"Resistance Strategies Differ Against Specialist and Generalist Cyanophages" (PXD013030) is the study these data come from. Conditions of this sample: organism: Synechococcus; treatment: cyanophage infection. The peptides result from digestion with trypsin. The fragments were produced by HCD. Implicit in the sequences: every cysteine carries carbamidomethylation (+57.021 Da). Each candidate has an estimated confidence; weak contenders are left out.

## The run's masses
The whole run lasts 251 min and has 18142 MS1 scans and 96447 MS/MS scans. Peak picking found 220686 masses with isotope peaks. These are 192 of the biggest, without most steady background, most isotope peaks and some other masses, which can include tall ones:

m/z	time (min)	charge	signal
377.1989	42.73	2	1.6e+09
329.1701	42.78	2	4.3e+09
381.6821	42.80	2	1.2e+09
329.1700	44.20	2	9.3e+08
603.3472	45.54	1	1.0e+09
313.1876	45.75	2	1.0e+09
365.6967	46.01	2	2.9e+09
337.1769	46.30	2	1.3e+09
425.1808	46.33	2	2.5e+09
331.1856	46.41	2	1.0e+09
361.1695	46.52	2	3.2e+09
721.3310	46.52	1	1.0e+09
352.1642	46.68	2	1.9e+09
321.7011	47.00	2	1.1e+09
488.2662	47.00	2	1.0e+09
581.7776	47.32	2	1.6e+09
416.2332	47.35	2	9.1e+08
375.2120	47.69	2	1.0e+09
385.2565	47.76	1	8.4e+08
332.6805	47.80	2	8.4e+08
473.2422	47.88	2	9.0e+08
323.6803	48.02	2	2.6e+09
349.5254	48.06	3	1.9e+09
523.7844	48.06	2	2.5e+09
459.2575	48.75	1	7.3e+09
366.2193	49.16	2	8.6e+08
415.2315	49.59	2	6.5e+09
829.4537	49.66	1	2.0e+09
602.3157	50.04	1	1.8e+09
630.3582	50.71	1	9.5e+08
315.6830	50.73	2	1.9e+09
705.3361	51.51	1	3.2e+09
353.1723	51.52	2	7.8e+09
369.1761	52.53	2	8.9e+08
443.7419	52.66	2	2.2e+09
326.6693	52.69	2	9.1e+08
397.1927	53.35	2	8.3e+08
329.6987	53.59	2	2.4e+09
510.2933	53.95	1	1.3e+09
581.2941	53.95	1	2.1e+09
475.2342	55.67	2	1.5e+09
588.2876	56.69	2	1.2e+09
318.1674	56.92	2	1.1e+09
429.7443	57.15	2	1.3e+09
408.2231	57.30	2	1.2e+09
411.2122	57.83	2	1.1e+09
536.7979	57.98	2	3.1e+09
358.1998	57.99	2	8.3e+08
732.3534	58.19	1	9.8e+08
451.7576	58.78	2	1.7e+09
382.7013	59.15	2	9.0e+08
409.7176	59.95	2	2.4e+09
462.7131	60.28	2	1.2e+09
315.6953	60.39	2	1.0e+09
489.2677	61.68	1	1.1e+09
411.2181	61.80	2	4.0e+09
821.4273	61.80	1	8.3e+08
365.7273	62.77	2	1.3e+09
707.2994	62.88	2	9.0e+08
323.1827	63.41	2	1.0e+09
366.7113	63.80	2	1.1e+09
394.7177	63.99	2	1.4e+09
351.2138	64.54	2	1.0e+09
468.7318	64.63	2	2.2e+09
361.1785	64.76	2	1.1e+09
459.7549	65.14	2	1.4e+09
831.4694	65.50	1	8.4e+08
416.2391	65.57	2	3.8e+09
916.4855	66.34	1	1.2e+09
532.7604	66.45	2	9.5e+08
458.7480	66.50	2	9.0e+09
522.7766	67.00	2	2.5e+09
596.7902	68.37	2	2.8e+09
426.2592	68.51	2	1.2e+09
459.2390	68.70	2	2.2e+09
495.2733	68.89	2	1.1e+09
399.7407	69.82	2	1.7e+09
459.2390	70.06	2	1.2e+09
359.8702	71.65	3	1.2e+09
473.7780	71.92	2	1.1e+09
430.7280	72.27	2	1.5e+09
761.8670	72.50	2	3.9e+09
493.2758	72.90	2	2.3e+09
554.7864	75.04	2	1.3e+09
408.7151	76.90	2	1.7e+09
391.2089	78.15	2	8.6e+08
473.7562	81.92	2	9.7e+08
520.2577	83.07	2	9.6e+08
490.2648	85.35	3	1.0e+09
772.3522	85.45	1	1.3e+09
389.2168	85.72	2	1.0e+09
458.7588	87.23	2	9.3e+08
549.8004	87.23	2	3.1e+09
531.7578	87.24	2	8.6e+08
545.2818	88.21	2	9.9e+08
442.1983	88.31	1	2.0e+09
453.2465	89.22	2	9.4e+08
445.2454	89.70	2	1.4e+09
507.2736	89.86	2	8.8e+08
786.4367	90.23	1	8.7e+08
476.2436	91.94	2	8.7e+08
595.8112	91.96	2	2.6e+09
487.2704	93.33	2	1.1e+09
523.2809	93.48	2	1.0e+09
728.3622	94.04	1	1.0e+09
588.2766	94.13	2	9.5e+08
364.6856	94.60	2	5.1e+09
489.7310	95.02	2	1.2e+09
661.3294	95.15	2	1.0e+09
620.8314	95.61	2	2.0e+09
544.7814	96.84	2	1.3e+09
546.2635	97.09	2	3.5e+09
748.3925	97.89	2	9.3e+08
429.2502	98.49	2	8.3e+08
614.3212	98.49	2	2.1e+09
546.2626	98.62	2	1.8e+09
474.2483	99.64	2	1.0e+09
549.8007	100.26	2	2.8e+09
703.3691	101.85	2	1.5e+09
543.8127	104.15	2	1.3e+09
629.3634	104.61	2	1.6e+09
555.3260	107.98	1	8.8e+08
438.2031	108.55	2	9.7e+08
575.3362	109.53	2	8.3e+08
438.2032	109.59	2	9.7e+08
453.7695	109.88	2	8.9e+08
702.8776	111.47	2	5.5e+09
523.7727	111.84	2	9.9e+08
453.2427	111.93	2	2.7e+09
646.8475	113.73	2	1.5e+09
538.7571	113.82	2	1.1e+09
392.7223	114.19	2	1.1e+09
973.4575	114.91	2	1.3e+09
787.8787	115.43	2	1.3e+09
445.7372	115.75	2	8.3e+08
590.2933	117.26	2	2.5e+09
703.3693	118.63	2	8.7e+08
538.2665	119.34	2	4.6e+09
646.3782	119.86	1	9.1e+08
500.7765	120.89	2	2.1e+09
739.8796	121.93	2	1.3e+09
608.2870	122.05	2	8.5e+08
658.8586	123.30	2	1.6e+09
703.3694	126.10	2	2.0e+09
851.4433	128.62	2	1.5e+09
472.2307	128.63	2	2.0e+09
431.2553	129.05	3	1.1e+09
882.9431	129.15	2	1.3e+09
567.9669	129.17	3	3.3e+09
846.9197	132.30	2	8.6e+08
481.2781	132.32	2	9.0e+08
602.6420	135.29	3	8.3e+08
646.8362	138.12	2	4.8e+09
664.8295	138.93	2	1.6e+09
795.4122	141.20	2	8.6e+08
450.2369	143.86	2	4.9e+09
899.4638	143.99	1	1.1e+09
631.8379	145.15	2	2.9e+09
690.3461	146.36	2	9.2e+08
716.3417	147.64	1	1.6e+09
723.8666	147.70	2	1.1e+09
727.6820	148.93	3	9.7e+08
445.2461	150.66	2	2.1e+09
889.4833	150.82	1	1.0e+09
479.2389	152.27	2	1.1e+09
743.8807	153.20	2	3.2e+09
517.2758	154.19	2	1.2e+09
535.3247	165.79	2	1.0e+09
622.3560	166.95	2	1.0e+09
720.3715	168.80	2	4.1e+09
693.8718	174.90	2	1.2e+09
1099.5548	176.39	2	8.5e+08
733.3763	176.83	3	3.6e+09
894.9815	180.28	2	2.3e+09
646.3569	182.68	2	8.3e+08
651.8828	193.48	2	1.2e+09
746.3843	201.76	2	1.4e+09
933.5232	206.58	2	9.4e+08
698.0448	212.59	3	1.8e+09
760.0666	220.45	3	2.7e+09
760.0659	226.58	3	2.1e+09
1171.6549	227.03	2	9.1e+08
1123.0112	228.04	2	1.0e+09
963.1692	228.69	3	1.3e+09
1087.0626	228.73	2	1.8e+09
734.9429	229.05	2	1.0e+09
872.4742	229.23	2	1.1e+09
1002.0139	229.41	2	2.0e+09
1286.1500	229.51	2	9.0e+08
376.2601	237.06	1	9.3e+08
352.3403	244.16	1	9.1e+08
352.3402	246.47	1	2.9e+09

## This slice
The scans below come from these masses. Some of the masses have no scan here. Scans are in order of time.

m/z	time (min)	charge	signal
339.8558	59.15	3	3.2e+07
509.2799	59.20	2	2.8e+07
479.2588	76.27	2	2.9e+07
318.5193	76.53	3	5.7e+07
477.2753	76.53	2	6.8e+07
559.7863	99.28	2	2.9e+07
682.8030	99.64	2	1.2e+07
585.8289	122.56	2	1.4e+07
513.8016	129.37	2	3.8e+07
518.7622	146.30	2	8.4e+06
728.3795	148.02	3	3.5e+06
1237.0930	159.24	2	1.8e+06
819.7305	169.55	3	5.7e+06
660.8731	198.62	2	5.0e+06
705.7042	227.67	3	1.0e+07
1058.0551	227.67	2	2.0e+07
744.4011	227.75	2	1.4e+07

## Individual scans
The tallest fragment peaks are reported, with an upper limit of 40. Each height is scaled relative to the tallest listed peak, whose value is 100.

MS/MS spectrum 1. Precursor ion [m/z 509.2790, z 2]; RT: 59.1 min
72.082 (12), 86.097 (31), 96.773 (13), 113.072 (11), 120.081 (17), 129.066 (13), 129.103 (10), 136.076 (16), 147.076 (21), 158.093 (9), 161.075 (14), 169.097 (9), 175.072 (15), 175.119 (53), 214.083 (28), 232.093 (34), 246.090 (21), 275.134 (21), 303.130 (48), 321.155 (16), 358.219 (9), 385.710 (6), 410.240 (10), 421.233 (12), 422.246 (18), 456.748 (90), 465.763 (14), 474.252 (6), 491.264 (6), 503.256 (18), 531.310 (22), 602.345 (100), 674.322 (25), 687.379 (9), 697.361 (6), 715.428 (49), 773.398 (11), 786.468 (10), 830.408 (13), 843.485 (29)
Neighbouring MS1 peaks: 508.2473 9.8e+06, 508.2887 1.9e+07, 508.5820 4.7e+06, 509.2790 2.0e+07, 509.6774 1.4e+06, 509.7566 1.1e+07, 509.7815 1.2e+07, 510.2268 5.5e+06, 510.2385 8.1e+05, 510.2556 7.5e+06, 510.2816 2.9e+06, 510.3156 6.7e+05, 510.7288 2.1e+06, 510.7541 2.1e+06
Peak labels: y4 at 531.310, y5 at 602.345, y6 at 715.428, y6++ at 358.219, y7 at 786.468, y8 at 843.485, y8++ at 422.246, y9++ at 465.763, b2 at 175.072, b3 at 232.093, b4 at 303.130, y1-H2O at 129.103, b3-H2O at 214.083, a2 at 147.076, a4 at 275.134, int. GA at 129.066, immonium L/I at 86.097
Call: SSGAIAMRPK
Estimated probability: 99%

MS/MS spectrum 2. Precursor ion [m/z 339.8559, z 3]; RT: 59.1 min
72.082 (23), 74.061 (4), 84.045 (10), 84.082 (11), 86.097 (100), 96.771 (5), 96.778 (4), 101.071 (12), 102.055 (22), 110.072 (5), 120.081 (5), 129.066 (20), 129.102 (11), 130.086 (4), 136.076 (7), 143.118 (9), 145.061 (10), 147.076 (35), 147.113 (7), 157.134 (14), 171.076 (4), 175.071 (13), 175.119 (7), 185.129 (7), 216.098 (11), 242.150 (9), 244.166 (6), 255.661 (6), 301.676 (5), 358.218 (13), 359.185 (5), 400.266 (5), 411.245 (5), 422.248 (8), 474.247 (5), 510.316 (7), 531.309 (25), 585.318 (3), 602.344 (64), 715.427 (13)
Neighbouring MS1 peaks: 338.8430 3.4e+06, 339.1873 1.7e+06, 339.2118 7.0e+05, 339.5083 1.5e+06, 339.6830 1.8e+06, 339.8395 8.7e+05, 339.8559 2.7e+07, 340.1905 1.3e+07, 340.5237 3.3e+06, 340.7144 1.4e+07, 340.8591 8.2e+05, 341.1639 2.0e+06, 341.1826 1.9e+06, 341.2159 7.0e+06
Same neutral mass as scan 1, in a different charge state and at about the same time. The peaks in common include scan 1's b2, y4, y5, y6, y6++ and y8++.
Peak labels: y1 at 147.113, y1++ at 74.061, y2 at 244.166, y3 at 400.266, y4 at 531.309, y5 at 602.344, y5++ at 301.676, y6 at 715.427, y6++ at 358.218, y8++ at 422.248, b2 at 175.071, y1-H2O at 129.102, y1-NH3 at 130.086, y5-NH3 at 585.318, a2 at 147.076, int. GA-CO at 101.071, int. GA at 129.066, int. SG at 145.061, int. AI-CO at 157.134, int. AI at 185.129, int. SGA at 216.098, int. GAI at 242.150, int. AMR at 359.185, immonium K-NH3 at 84.082, immonium L/I at 86.097
Call: SSGAIAMRPK
Estimated probability: 99%

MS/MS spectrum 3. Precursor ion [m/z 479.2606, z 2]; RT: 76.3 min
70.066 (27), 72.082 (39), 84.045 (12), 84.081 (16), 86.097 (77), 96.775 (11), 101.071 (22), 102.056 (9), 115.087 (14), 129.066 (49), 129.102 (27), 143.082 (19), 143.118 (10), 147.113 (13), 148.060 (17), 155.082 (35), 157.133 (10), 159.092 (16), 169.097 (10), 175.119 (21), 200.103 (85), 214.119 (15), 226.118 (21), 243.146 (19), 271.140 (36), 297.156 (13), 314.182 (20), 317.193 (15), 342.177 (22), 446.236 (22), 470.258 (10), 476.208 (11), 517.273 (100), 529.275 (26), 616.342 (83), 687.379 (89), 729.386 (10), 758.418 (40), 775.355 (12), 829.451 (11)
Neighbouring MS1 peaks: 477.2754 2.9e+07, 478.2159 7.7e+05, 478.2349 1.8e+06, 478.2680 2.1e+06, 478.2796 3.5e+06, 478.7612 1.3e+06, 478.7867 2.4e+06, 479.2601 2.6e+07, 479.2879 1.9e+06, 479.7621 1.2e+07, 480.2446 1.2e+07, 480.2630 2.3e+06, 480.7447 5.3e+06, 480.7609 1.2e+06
Peak labels: y1 at 175.119, y3 at 317.193, y4 at 446.236, y5 at 517.273, y6 at 616.342, y7 at 687.379, y8 at 758.418, b2 at 200.103, b3 at 271.140, b4 at 342.177, a3 at 243.146, a4 at 314.182, p-H2O++ at 470.258, int. AA-CO at 115.087, int. AA at 143.082, immonium V at 72.082, immonium E-H2O at 84.045, immonium Q at 101.071, immonium E at 102.056
Call: AQAAVAEAAR
Estimated probability: 99%

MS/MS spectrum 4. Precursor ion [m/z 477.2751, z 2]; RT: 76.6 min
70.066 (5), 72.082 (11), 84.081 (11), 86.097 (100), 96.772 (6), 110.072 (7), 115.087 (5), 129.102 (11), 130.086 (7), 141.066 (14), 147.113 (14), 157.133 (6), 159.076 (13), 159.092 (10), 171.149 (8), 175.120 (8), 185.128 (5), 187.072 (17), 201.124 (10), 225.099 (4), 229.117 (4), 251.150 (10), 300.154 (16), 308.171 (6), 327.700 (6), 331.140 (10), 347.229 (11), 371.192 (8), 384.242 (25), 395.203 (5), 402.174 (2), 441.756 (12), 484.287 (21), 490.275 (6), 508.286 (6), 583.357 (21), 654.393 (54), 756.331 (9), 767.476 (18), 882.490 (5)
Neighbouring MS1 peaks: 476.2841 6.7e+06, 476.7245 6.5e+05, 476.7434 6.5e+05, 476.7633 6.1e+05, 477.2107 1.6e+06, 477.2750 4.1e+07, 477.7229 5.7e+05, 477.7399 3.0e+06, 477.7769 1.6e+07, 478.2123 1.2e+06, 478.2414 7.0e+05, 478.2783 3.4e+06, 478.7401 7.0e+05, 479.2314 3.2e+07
Peak labels: y1 at 147.113, y3 at 347.229, y4 at 484.287, y5 at 583.357, y6 at 654.393, y6++ at 327.700, y7 at 767.476, y7++ at 384.242, y8++ at 441.756, b2 at 187.072, b3 at 300.154, b4 at 371.192, y1-H2O at 129.102, y1-NH3 at 130.086, a2 at 159.076, int. IA-CO at 157.133, int. IA at 185.128, int. SL at 201.124, int. HS at 225.099, int. DI at 229.117, int. AVH at 308.171, int. AVHS at 395.203, immonium V at 72.082, immonium K-NH3 at 84.081, immonium L/I at 86.097, immonium H at 110.072
Call: ADIAVHSLK
Estimated probability: 99%

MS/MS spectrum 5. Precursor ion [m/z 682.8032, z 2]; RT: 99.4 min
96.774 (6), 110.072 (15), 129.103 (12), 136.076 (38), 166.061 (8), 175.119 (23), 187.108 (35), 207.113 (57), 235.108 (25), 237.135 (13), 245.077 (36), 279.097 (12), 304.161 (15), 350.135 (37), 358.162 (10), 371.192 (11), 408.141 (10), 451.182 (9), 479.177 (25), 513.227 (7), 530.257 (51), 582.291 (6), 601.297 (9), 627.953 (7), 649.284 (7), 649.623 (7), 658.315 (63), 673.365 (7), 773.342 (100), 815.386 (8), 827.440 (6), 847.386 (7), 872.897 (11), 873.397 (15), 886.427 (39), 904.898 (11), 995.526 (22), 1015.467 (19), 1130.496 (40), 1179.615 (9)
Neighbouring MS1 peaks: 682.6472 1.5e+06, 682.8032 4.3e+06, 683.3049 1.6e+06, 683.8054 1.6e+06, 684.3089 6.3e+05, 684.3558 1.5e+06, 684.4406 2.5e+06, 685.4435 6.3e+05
Peak labels: y1 at 175.119, y2 at 304.161, y4 at 530.257, y5 at 601.297, y6 at 658.315, y7 at 773.342, y8 at 886.427, y9 at 1015.467, b2 at 279.097, b3 at 350.135, b4 at 479.177, y4-NH3 at 513.227, a4 at 451.182, int. YA-CO at 207.113, int. YA at 235.108, int. EID at 358.162, immonium Y at 136.076
Call: DYAEIDGAPEER
Estimated probability: 99%

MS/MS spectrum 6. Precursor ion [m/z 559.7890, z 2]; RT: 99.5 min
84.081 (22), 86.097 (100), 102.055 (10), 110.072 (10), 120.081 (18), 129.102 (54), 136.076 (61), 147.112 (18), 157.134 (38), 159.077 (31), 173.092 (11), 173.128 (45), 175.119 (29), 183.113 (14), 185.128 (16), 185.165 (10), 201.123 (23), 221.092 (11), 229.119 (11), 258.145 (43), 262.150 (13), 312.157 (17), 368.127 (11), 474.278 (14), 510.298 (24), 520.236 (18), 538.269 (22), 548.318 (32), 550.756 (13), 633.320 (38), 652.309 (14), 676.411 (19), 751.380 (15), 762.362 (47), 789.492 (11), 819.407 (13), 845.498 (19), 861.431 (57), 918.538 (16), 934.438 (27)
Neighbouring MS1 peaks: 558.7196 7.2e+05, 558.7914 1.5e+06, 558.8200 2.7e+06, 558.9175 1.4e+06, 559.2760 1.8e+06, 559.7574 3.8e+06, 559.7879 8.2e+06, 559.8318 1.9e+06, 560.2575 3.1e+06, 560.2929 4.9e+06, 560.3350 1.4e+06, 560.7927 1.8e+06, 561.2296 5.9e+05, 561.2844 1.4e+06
Peak labels: y1 at 175.119, y2 at 262.150, y4 at 520.236, y5 at 633.320, y6 at 762.362, y7 at 861.431, b2 at 159.077, b3 at 258.145, immonium L/I at 86.097, immonium E at 102.055
Call: TGVVELEESR
Estimated probability: 99%

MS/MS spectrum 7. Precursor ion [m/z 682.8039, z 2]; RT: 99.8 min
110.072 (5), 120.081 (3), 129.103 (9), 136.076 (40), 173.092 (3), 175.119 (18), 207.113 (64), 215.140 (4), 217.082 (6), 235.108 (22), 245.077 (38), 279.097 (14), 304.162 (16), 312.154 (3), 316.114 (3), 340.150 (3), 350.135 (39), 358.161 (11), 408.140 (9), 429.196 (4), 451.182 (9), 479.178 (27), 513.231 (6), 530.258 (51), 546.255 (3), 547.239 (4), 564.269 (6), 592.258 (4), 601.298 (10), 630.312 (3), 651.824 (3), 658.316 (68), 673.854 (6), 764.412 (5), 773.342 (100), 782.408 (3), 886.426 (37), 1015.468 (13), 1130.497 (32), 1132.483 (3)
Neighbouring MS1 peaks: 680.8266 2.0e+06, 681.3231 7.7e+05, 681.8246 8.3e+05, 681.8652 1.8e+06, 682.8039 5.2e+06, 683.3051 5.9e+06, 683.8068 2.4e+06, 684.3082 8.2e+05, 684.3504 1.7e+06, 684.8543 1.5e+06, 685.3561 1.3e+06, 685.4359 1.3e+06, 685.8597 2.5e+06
Same precursor as scan 5 and at about the same time. Shared peaks include that scan's y1, y2, y4, y5, y6, y7, y8 and y9.
Peak labels: y1 at 175.119, y2 at 304.162, y4 at 530.258, y5 at 601.298, y6 at 658.316, y7 at 773.342, y8 at 886.426, y9 at 1015.468, b2 at 279.097, b3 at 350.135, b4 at 479.178, b5 at 592.258, y4-NH3 at 513.231, a4 at 451.182, a5 at 564.269, int. YA-CO at 207.113, int. YA at 235.108, int. EID-H2O at 340.150, int. EID at 358.161, int. AEID at 429.196, immonium Y at 136.076
Call: DYAEIDGAPEER
Estimated probability: 99%

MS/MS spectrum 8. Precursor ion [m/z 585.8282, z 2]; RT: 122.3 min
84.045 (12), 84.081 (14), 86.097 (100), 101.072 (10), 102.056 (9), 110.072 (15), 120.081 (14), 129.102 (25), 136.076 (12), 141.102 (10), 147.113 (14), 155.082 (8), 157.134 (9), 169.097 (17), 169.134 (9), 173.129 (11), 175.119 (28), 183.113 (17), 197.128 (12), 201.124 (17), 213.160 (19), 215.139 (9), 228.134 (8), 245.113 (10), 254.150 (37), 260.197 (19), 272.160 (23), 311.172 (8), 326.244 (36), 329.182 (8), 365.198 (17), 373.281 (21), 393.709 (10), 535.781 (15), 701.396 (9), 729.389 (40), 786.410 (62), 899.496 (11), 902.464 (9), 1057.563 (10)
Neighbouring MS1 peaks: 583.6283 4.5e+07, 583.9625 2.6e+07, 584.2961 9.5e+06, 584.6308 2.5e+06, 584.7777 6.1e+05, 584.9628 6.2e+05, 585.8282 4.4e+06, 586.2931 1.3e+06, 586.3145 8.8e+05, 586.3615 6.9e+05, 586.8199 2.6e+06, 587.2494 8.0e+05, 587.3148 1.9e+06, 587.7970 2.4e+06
Peak labels: y7 at 729.389, y7++ at 365.198, y8 at 786.410, y8++ at 393.709, y9 at 899.496, y11 at 1057.563, b2 at 201.124, b3 at 272.160, b2-H2O at 183.113, b3-H2O at 254.150, a2 at 173.129, int. GP at 155.082, int. LT-H2O at 197.128, int. LT at 215.139, int. GGL at 228.134, int. SALG at 329.182, immonium E-H2O at 84.045, immonium L/I at 86.097, immonium E at 102.056
Call: LSALGPGGLTRE
Estimated probability: 45%
Competing matches: ISALGPGGLTRE, 45%

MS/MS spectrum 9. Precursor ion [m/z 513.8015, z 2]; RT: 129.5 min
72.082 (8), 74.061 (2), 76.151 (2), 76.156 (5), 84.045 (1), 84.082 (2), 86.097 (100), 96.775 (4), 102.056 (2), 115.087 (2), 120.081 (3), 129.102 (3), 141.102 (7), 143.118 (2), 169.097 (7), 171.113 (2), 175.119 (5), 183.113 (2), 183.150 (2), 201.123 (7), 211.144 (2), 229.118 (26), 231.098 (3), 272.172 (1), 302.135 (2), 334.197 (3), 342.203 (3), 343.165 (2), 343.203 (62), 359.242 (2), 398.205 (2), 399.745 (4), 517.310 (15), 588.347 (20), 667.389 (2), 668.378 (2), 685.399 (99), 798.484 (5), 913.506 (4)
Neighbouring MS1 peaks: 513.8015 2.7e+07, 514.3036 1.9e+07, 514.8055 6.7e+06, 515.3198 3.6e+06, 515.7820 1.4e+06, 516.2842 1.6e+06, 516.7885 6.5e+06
Peak labels: y1 at 175.119, y3 at 359.242, y5 at 517.310, y6 at 588.347, y7 at 685.399, y7++ at 343.203, y8 at 798.484, y8++ at 399.745, y9 at 913.506, b2 at 229.118, b3 at 342.203, y7-H2O at 667.389, y7-NH3 at 668.378, y7-H2O++ at 334.197, a2 at 201.123, int. PA-CO at 141.102, int. PA at 169.097, int. IP-CO at 183.150, int. IP at 211.144, int. PAGTA at 398.205, immonium T at 74.061, immonium L/I at 86.097
Call: LDIPAGTAIR
Estimated probability: 99%

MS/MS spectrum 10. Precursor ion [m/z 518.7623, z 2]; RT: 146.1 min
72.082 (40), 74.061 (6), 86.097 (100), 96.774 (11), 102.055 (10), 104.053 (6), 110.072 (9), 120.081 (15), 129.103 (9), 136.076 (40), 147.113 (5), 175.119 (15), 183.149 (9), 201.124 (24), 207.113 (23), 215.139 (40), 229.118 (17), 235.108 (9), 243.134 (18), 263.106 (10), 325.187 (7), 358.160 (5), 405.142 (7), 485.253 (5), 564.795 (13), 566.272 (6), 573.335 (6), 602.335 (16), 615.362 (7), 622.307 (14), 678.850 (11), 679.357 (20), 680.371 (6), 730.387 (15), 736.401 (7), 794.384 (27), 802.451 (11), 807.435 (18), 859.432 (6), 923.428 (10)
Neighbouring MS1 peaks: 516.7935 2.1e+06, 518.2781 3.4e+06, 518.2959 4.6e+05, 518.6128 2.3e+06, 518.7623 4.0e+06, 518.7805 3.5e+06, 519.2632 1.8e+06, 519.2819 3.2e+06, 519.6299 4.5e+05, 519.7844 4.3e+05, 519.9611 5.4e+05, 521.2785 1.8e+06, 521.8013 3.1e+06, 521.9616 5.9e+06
Peak labels: y2 at 263.106, y4 at 566.272, y5 at 679.357, y6 at 794.384, y7 at 923.428, b2 at 243.134, b3 at 358.160, y5-CH4SO at 615.362, y6-CH4SO at 730.387, y7-CH4SO at 859.432, a2 at 215.139, int. DI-CO at 201.124, int. DI at 229.118, immonium L/I at 86.097, immonium E at 102.055, immonium M at 104.053, immonium F at 120.081
Call: LEDIRFPM(+15.99)
Estimated probability: 85%
Competing matches: LEDIRFP(+15.99)M, 10%

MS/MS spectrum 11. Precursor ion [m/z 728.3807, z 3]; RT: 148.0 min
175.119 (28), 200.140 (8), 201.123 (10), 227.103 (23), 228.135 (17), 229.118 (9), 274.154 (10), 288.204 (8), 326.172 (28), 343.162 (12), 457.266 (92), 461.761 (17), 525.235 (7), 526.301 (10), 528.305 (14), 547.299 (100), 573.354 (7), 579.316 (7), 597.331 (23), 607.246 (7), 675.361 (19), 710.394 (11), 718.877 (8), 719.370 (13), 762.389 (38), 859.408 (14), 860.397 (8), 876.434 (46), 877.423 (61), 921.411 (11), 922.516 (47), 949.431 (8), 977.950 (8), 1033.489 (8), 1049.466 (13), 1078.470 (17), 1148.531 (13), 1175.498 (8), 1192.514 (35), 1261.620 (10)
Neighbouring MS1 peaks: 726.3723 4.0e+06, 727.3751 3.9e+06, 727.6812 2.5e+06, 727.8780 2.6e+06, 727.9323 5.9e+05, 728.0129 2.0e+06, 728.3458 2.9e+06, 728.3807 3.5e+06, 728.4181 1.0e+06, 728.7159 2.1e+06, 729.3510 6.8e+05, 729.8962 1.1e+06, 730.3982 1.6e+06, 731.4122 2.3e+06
Peak labels: y1 at 175.119, y2 at 288.204, y8 at 922.516, y8++ at 461.761, b5 at 607.246, b9 at 921.411, b10 at 1049.466, b10++ at 525.235, b11 at 1148.531, b12 at 1261.620
Call: RGDYN(+0.98)GGTVQVIPHITGEIR
Estimated probability: 80%

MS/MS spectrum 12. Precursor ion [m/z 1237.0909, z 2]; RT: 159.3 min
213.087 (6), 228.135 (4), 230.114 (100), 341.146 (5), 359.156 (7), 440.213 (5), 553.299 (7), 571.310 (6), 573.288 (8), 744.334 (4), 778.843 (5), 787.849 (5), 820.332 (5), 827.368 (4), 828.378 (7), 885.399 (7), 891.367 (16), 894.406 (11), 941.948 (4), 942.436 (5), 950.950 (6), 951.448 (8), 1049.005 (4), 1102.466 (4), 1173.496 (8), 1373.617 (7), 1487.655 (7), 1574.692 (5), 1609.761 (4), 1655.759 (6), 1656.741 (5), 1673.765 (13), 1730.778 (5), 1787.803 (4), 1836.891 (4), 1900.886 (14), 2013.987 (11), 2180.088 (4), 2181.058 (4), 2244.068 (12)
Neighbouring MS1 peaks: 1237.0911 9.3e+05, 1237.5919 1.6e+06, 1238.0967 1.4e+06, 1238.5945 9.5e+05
Peak labels: y2 at 230.114, y3 at 359.156, y5 at 573.288, b7 at 820.332, b8 at 891.367, b10 at 1102.466, b11 at 1173.496, b13 at 1373.617, b14 at 1487.655, b14++ at 744.334, b15 at 1574.692, b15++ at 787.849, b16 at 1673.765, b17 at 1730.778, b18 at 1787.803, b18++ at 894.406, b19 at 1900.886, b19++ at 950.950, b20 at 2013.987, b22 at 2244.068, y2-NH3 at 213.087, y3-H2O at 341.146, b8-CH4SO at 827.368, b15-H2O++ at 778.843, b16-CH4SO at 1609.761, b16-H2O at 1655.759, b16-NH3 at 1656.741, b16-H2O++ at 828.378, b18-H2O++ at 885.399, b19-CH4SO at 1836.891, b19-H2O++ at 941.948, b19-NH3++ at 942.436, b21-H2O++ at 1049.005, int. IN at 228.135, b19++ 13C at 951.448
Call: AAEYM(+15.99)THAPNASINSVGGIITEPN
Estimated probability: 50%
Competing matches: AAEYM(+15.99)THAPNASLNSVGGIITEPN, 50%

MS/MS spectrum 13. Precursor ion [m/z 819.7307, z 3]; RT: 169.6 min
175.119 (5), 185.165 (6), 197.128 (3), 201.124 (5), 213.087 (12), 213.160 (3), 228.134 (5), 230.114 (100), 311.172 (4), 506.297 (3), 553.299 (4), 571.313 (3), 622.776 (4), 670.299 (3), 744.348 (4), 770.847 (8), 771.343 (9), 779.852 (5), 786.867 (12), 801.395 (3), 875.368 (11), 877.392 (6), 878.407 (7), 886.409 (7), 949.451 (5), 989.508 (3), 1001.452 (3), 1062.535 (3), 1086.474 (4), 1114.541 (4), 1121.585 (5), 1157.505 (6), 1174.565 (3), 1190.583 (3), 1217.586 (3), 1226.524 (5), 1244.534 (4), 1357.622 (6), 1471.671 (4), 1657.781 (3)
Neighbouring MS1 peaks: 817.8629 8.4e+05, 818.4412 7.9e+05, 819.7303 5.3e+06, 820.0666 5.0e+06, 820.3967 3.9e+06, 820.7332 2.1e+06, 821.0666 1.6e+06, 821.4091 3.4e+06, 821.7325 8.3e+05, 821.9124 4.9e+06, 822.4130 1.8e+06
Peak labels: y2 at 230.114, b8 at 875.368, b10 at 1086.474, b11 at 1157.505, b12 at 1244.534, b12++ at 622.776, b13 at 1357.622, b14 at 1471.671, b15++ at 779.852, b16 at 1657.781, b18++ at 886.409, b22++ at 1114.541, y2-NH3 at 213.087, b12-H2O at 1226.524, b13-H2O++ at 670.299, b15-H2O++ at 770.847, b15-NH3++ at 771.343, b18-H2O++ at 877.392, int. SI at 201.124, int. IN at 228.134
Call: AAEYMTHAPNASINSVGGIITEPN
Estimated probability: 45%
Competing matches: AAEYMTHAPNASLNSVGGIITEPN, 45%

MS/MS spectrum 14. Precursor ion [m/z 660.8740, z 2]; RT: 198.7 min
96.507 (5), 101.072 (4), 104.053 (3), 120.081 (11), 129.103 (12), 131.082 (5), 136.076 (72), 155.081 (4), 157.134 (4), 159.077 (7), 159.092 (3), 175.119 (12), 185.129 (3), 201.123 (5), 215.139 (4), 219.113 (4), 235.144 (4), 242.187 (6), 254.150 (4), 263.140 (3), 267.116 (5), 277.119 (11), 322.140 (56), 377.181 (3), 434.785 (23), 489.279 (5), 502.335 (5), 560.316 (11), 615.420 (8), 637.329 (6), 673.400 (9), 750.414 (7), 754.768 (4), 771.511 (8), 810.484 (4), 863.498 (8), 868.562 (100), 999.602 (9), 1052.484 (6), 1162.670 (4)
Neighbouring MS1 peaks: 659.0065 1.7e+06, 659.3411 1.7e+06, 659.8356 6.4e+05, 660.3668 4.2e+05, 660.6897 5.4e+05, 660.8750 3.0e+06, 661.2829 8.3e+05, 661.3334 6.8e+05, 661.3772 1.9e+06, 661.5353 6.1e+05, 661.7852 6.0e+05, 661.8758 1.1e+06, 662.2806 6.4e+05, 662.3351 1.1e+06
Peak labels: y4 at 502.335, y5 at 615.420, y7 at 771.511, y8 at 868.562, y8++ at 434.785, y9 at 999.602, y10 at 1162.670, b2 at 159.077, b3 at 322.140, a2 at 131.082, int. PG at 155.081, int. TV at 201.123, int. LT at 215.139, int. PGV at 254.150, immonium M at 104.053, immonium Y at 136.076
Call: SAYMPGVLLTVR(+14.02)
Estimated probability: 30%

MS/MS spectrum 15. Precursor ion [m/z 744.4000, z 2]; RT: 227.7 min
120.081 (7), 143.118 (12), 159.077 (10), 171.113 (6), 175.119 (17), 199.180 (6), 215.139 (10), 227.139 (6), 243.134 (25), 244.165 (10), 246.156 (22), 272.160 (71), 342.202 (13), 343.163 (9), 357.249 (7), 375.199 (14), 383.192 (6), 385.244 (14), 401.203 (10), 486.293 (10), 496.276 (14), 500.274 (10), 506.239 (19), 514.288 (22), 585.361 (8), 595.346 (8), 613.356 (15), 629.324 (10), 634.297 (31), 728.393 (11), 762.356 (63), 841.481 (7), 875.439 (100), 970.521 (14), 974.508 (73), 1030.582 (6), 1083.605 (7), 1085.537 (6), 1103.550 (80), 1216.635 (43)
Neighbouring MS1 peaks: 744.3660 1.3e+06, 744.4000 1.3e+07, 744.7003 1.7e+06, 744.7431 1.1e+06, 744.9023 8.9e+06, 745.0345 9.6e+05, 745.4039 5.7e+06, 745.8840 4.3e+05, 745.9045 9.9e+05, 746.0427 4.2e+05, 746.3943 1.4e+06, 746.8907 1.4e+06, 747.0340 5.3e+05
Peak labels: y1 at 175.119, y2 at 246.156, y3 at 375.199, y4 at 506.239, y5 at 634.297, y6 at 762.356, y7 at 875.439, y8 at 974.508, y9 at 1103.550, y10 at 1216.635, b2 at 159.077, b3 at 272.160, b4 at 385.244, b5 at 514.288, b6 at 613.356, y9-H2O at 1085.537, b5-H2O at 496.276, b6-H2O at 595.346, a3 at 244.165, a4 at 357.249, a5 at 486.293, a6 at 585.361, int. GI-CO at 143.118, int. GI at 171.113, int. LE-CO at 215.139, int. LE at 243.134, int. LEV at 342.202
Call: TGILEVLQQMEAR
Estimated probability: 99%

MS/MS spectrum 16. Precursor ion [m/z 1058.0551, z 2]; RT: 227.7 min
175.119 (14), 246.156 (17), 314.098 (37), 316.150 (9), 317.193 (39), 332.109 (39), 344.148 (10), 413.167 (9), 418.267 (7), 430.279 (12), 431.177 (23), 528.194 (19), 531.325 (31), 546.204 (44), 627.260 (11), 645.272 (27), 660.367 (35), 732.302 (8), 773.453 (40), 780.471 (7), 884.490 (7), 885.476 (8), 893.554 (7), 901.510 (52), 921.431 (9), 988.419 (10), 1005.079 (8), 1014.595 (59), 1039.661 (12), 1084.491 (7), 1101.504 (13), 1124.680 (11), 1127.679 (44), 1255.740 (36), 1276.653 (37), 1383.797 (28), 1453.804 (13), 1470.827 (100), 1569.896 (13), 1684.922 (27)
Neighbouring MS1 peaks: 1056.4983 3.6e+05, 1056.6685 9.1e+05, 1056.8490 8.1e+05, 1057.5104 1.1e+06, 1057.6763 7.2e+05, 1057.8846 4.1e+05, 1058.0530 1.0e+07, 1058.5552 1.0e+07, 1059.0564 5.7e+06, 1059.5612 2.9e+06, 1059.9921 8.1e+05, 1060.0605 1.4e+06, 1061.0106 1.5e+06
Peak labels: y1 at 175.119, y2 at 246.156, y3 at 317.193, y4 at 430.279, y5 at 531.325, y6 at 660.367, y7 at 773.453, y8 at 901.510, y9 at 1014.595, y10 at 1127.679, y11 at 1255.740, y12 at 1383.797, y13 at 1470.827, y14 at 1569.896, y15 at 1684.922, b3 at 332.109, b4 at 431.177, b5 at 546.204, b6 at 645.272, b7 at 732.302, b9 at 988.419, b10 at 1101.504, y8-NH3 at 884.490, y13-NH3 at 1453.804, b3-H2O at 314.098, b4-H2O at 413.167, b5-H2O at 528.194, b6-H2O at 627.260, int. SEV at 316.150
Call: DSEVDVSQQLLQLETLAAR
Estimated probability: 99%

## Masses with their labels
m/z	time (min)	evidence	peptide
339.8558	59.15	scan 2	SSGAIAMRPK
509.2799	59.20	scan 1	SSGAIAMRPK
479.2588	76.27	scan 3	AQAAVAEAAR
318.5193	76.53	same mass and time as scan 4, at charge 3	ADIAVHSLK
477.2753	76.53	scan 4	ADIAVHSLK
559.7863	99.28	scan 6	TGVVELEESR
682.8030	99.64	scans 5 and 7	DYAEIDGAPEER
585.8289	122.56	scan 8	LSALGPGGLTRE (I or L uncertain)
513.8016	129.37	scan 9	LDIPAGTAIR
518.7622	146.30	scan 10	LEDIRFPM(+15.99) (site uncertain)
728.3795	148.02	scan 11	RGDYN(+0.98)GGTVQVIPHITGEIR (uncertain)
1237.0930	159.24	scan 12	AAEYM(+15.99)THAPNASINSVGGIITEPN (I or L uncertain)
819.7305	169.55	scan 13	AAEYMTHAPNASINSVGGIITEPN (I or L uncertain)
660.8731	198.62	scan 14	SAYMPGVLLTVR(+14.02) (only a guess)
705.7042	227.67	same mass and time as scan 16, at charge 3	DSEVDVSQQLLQLETLAAR
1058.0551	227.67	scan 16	DSEVDVSQQLLQLETLAAR
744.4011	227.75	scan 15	TGILEVLQQMEAR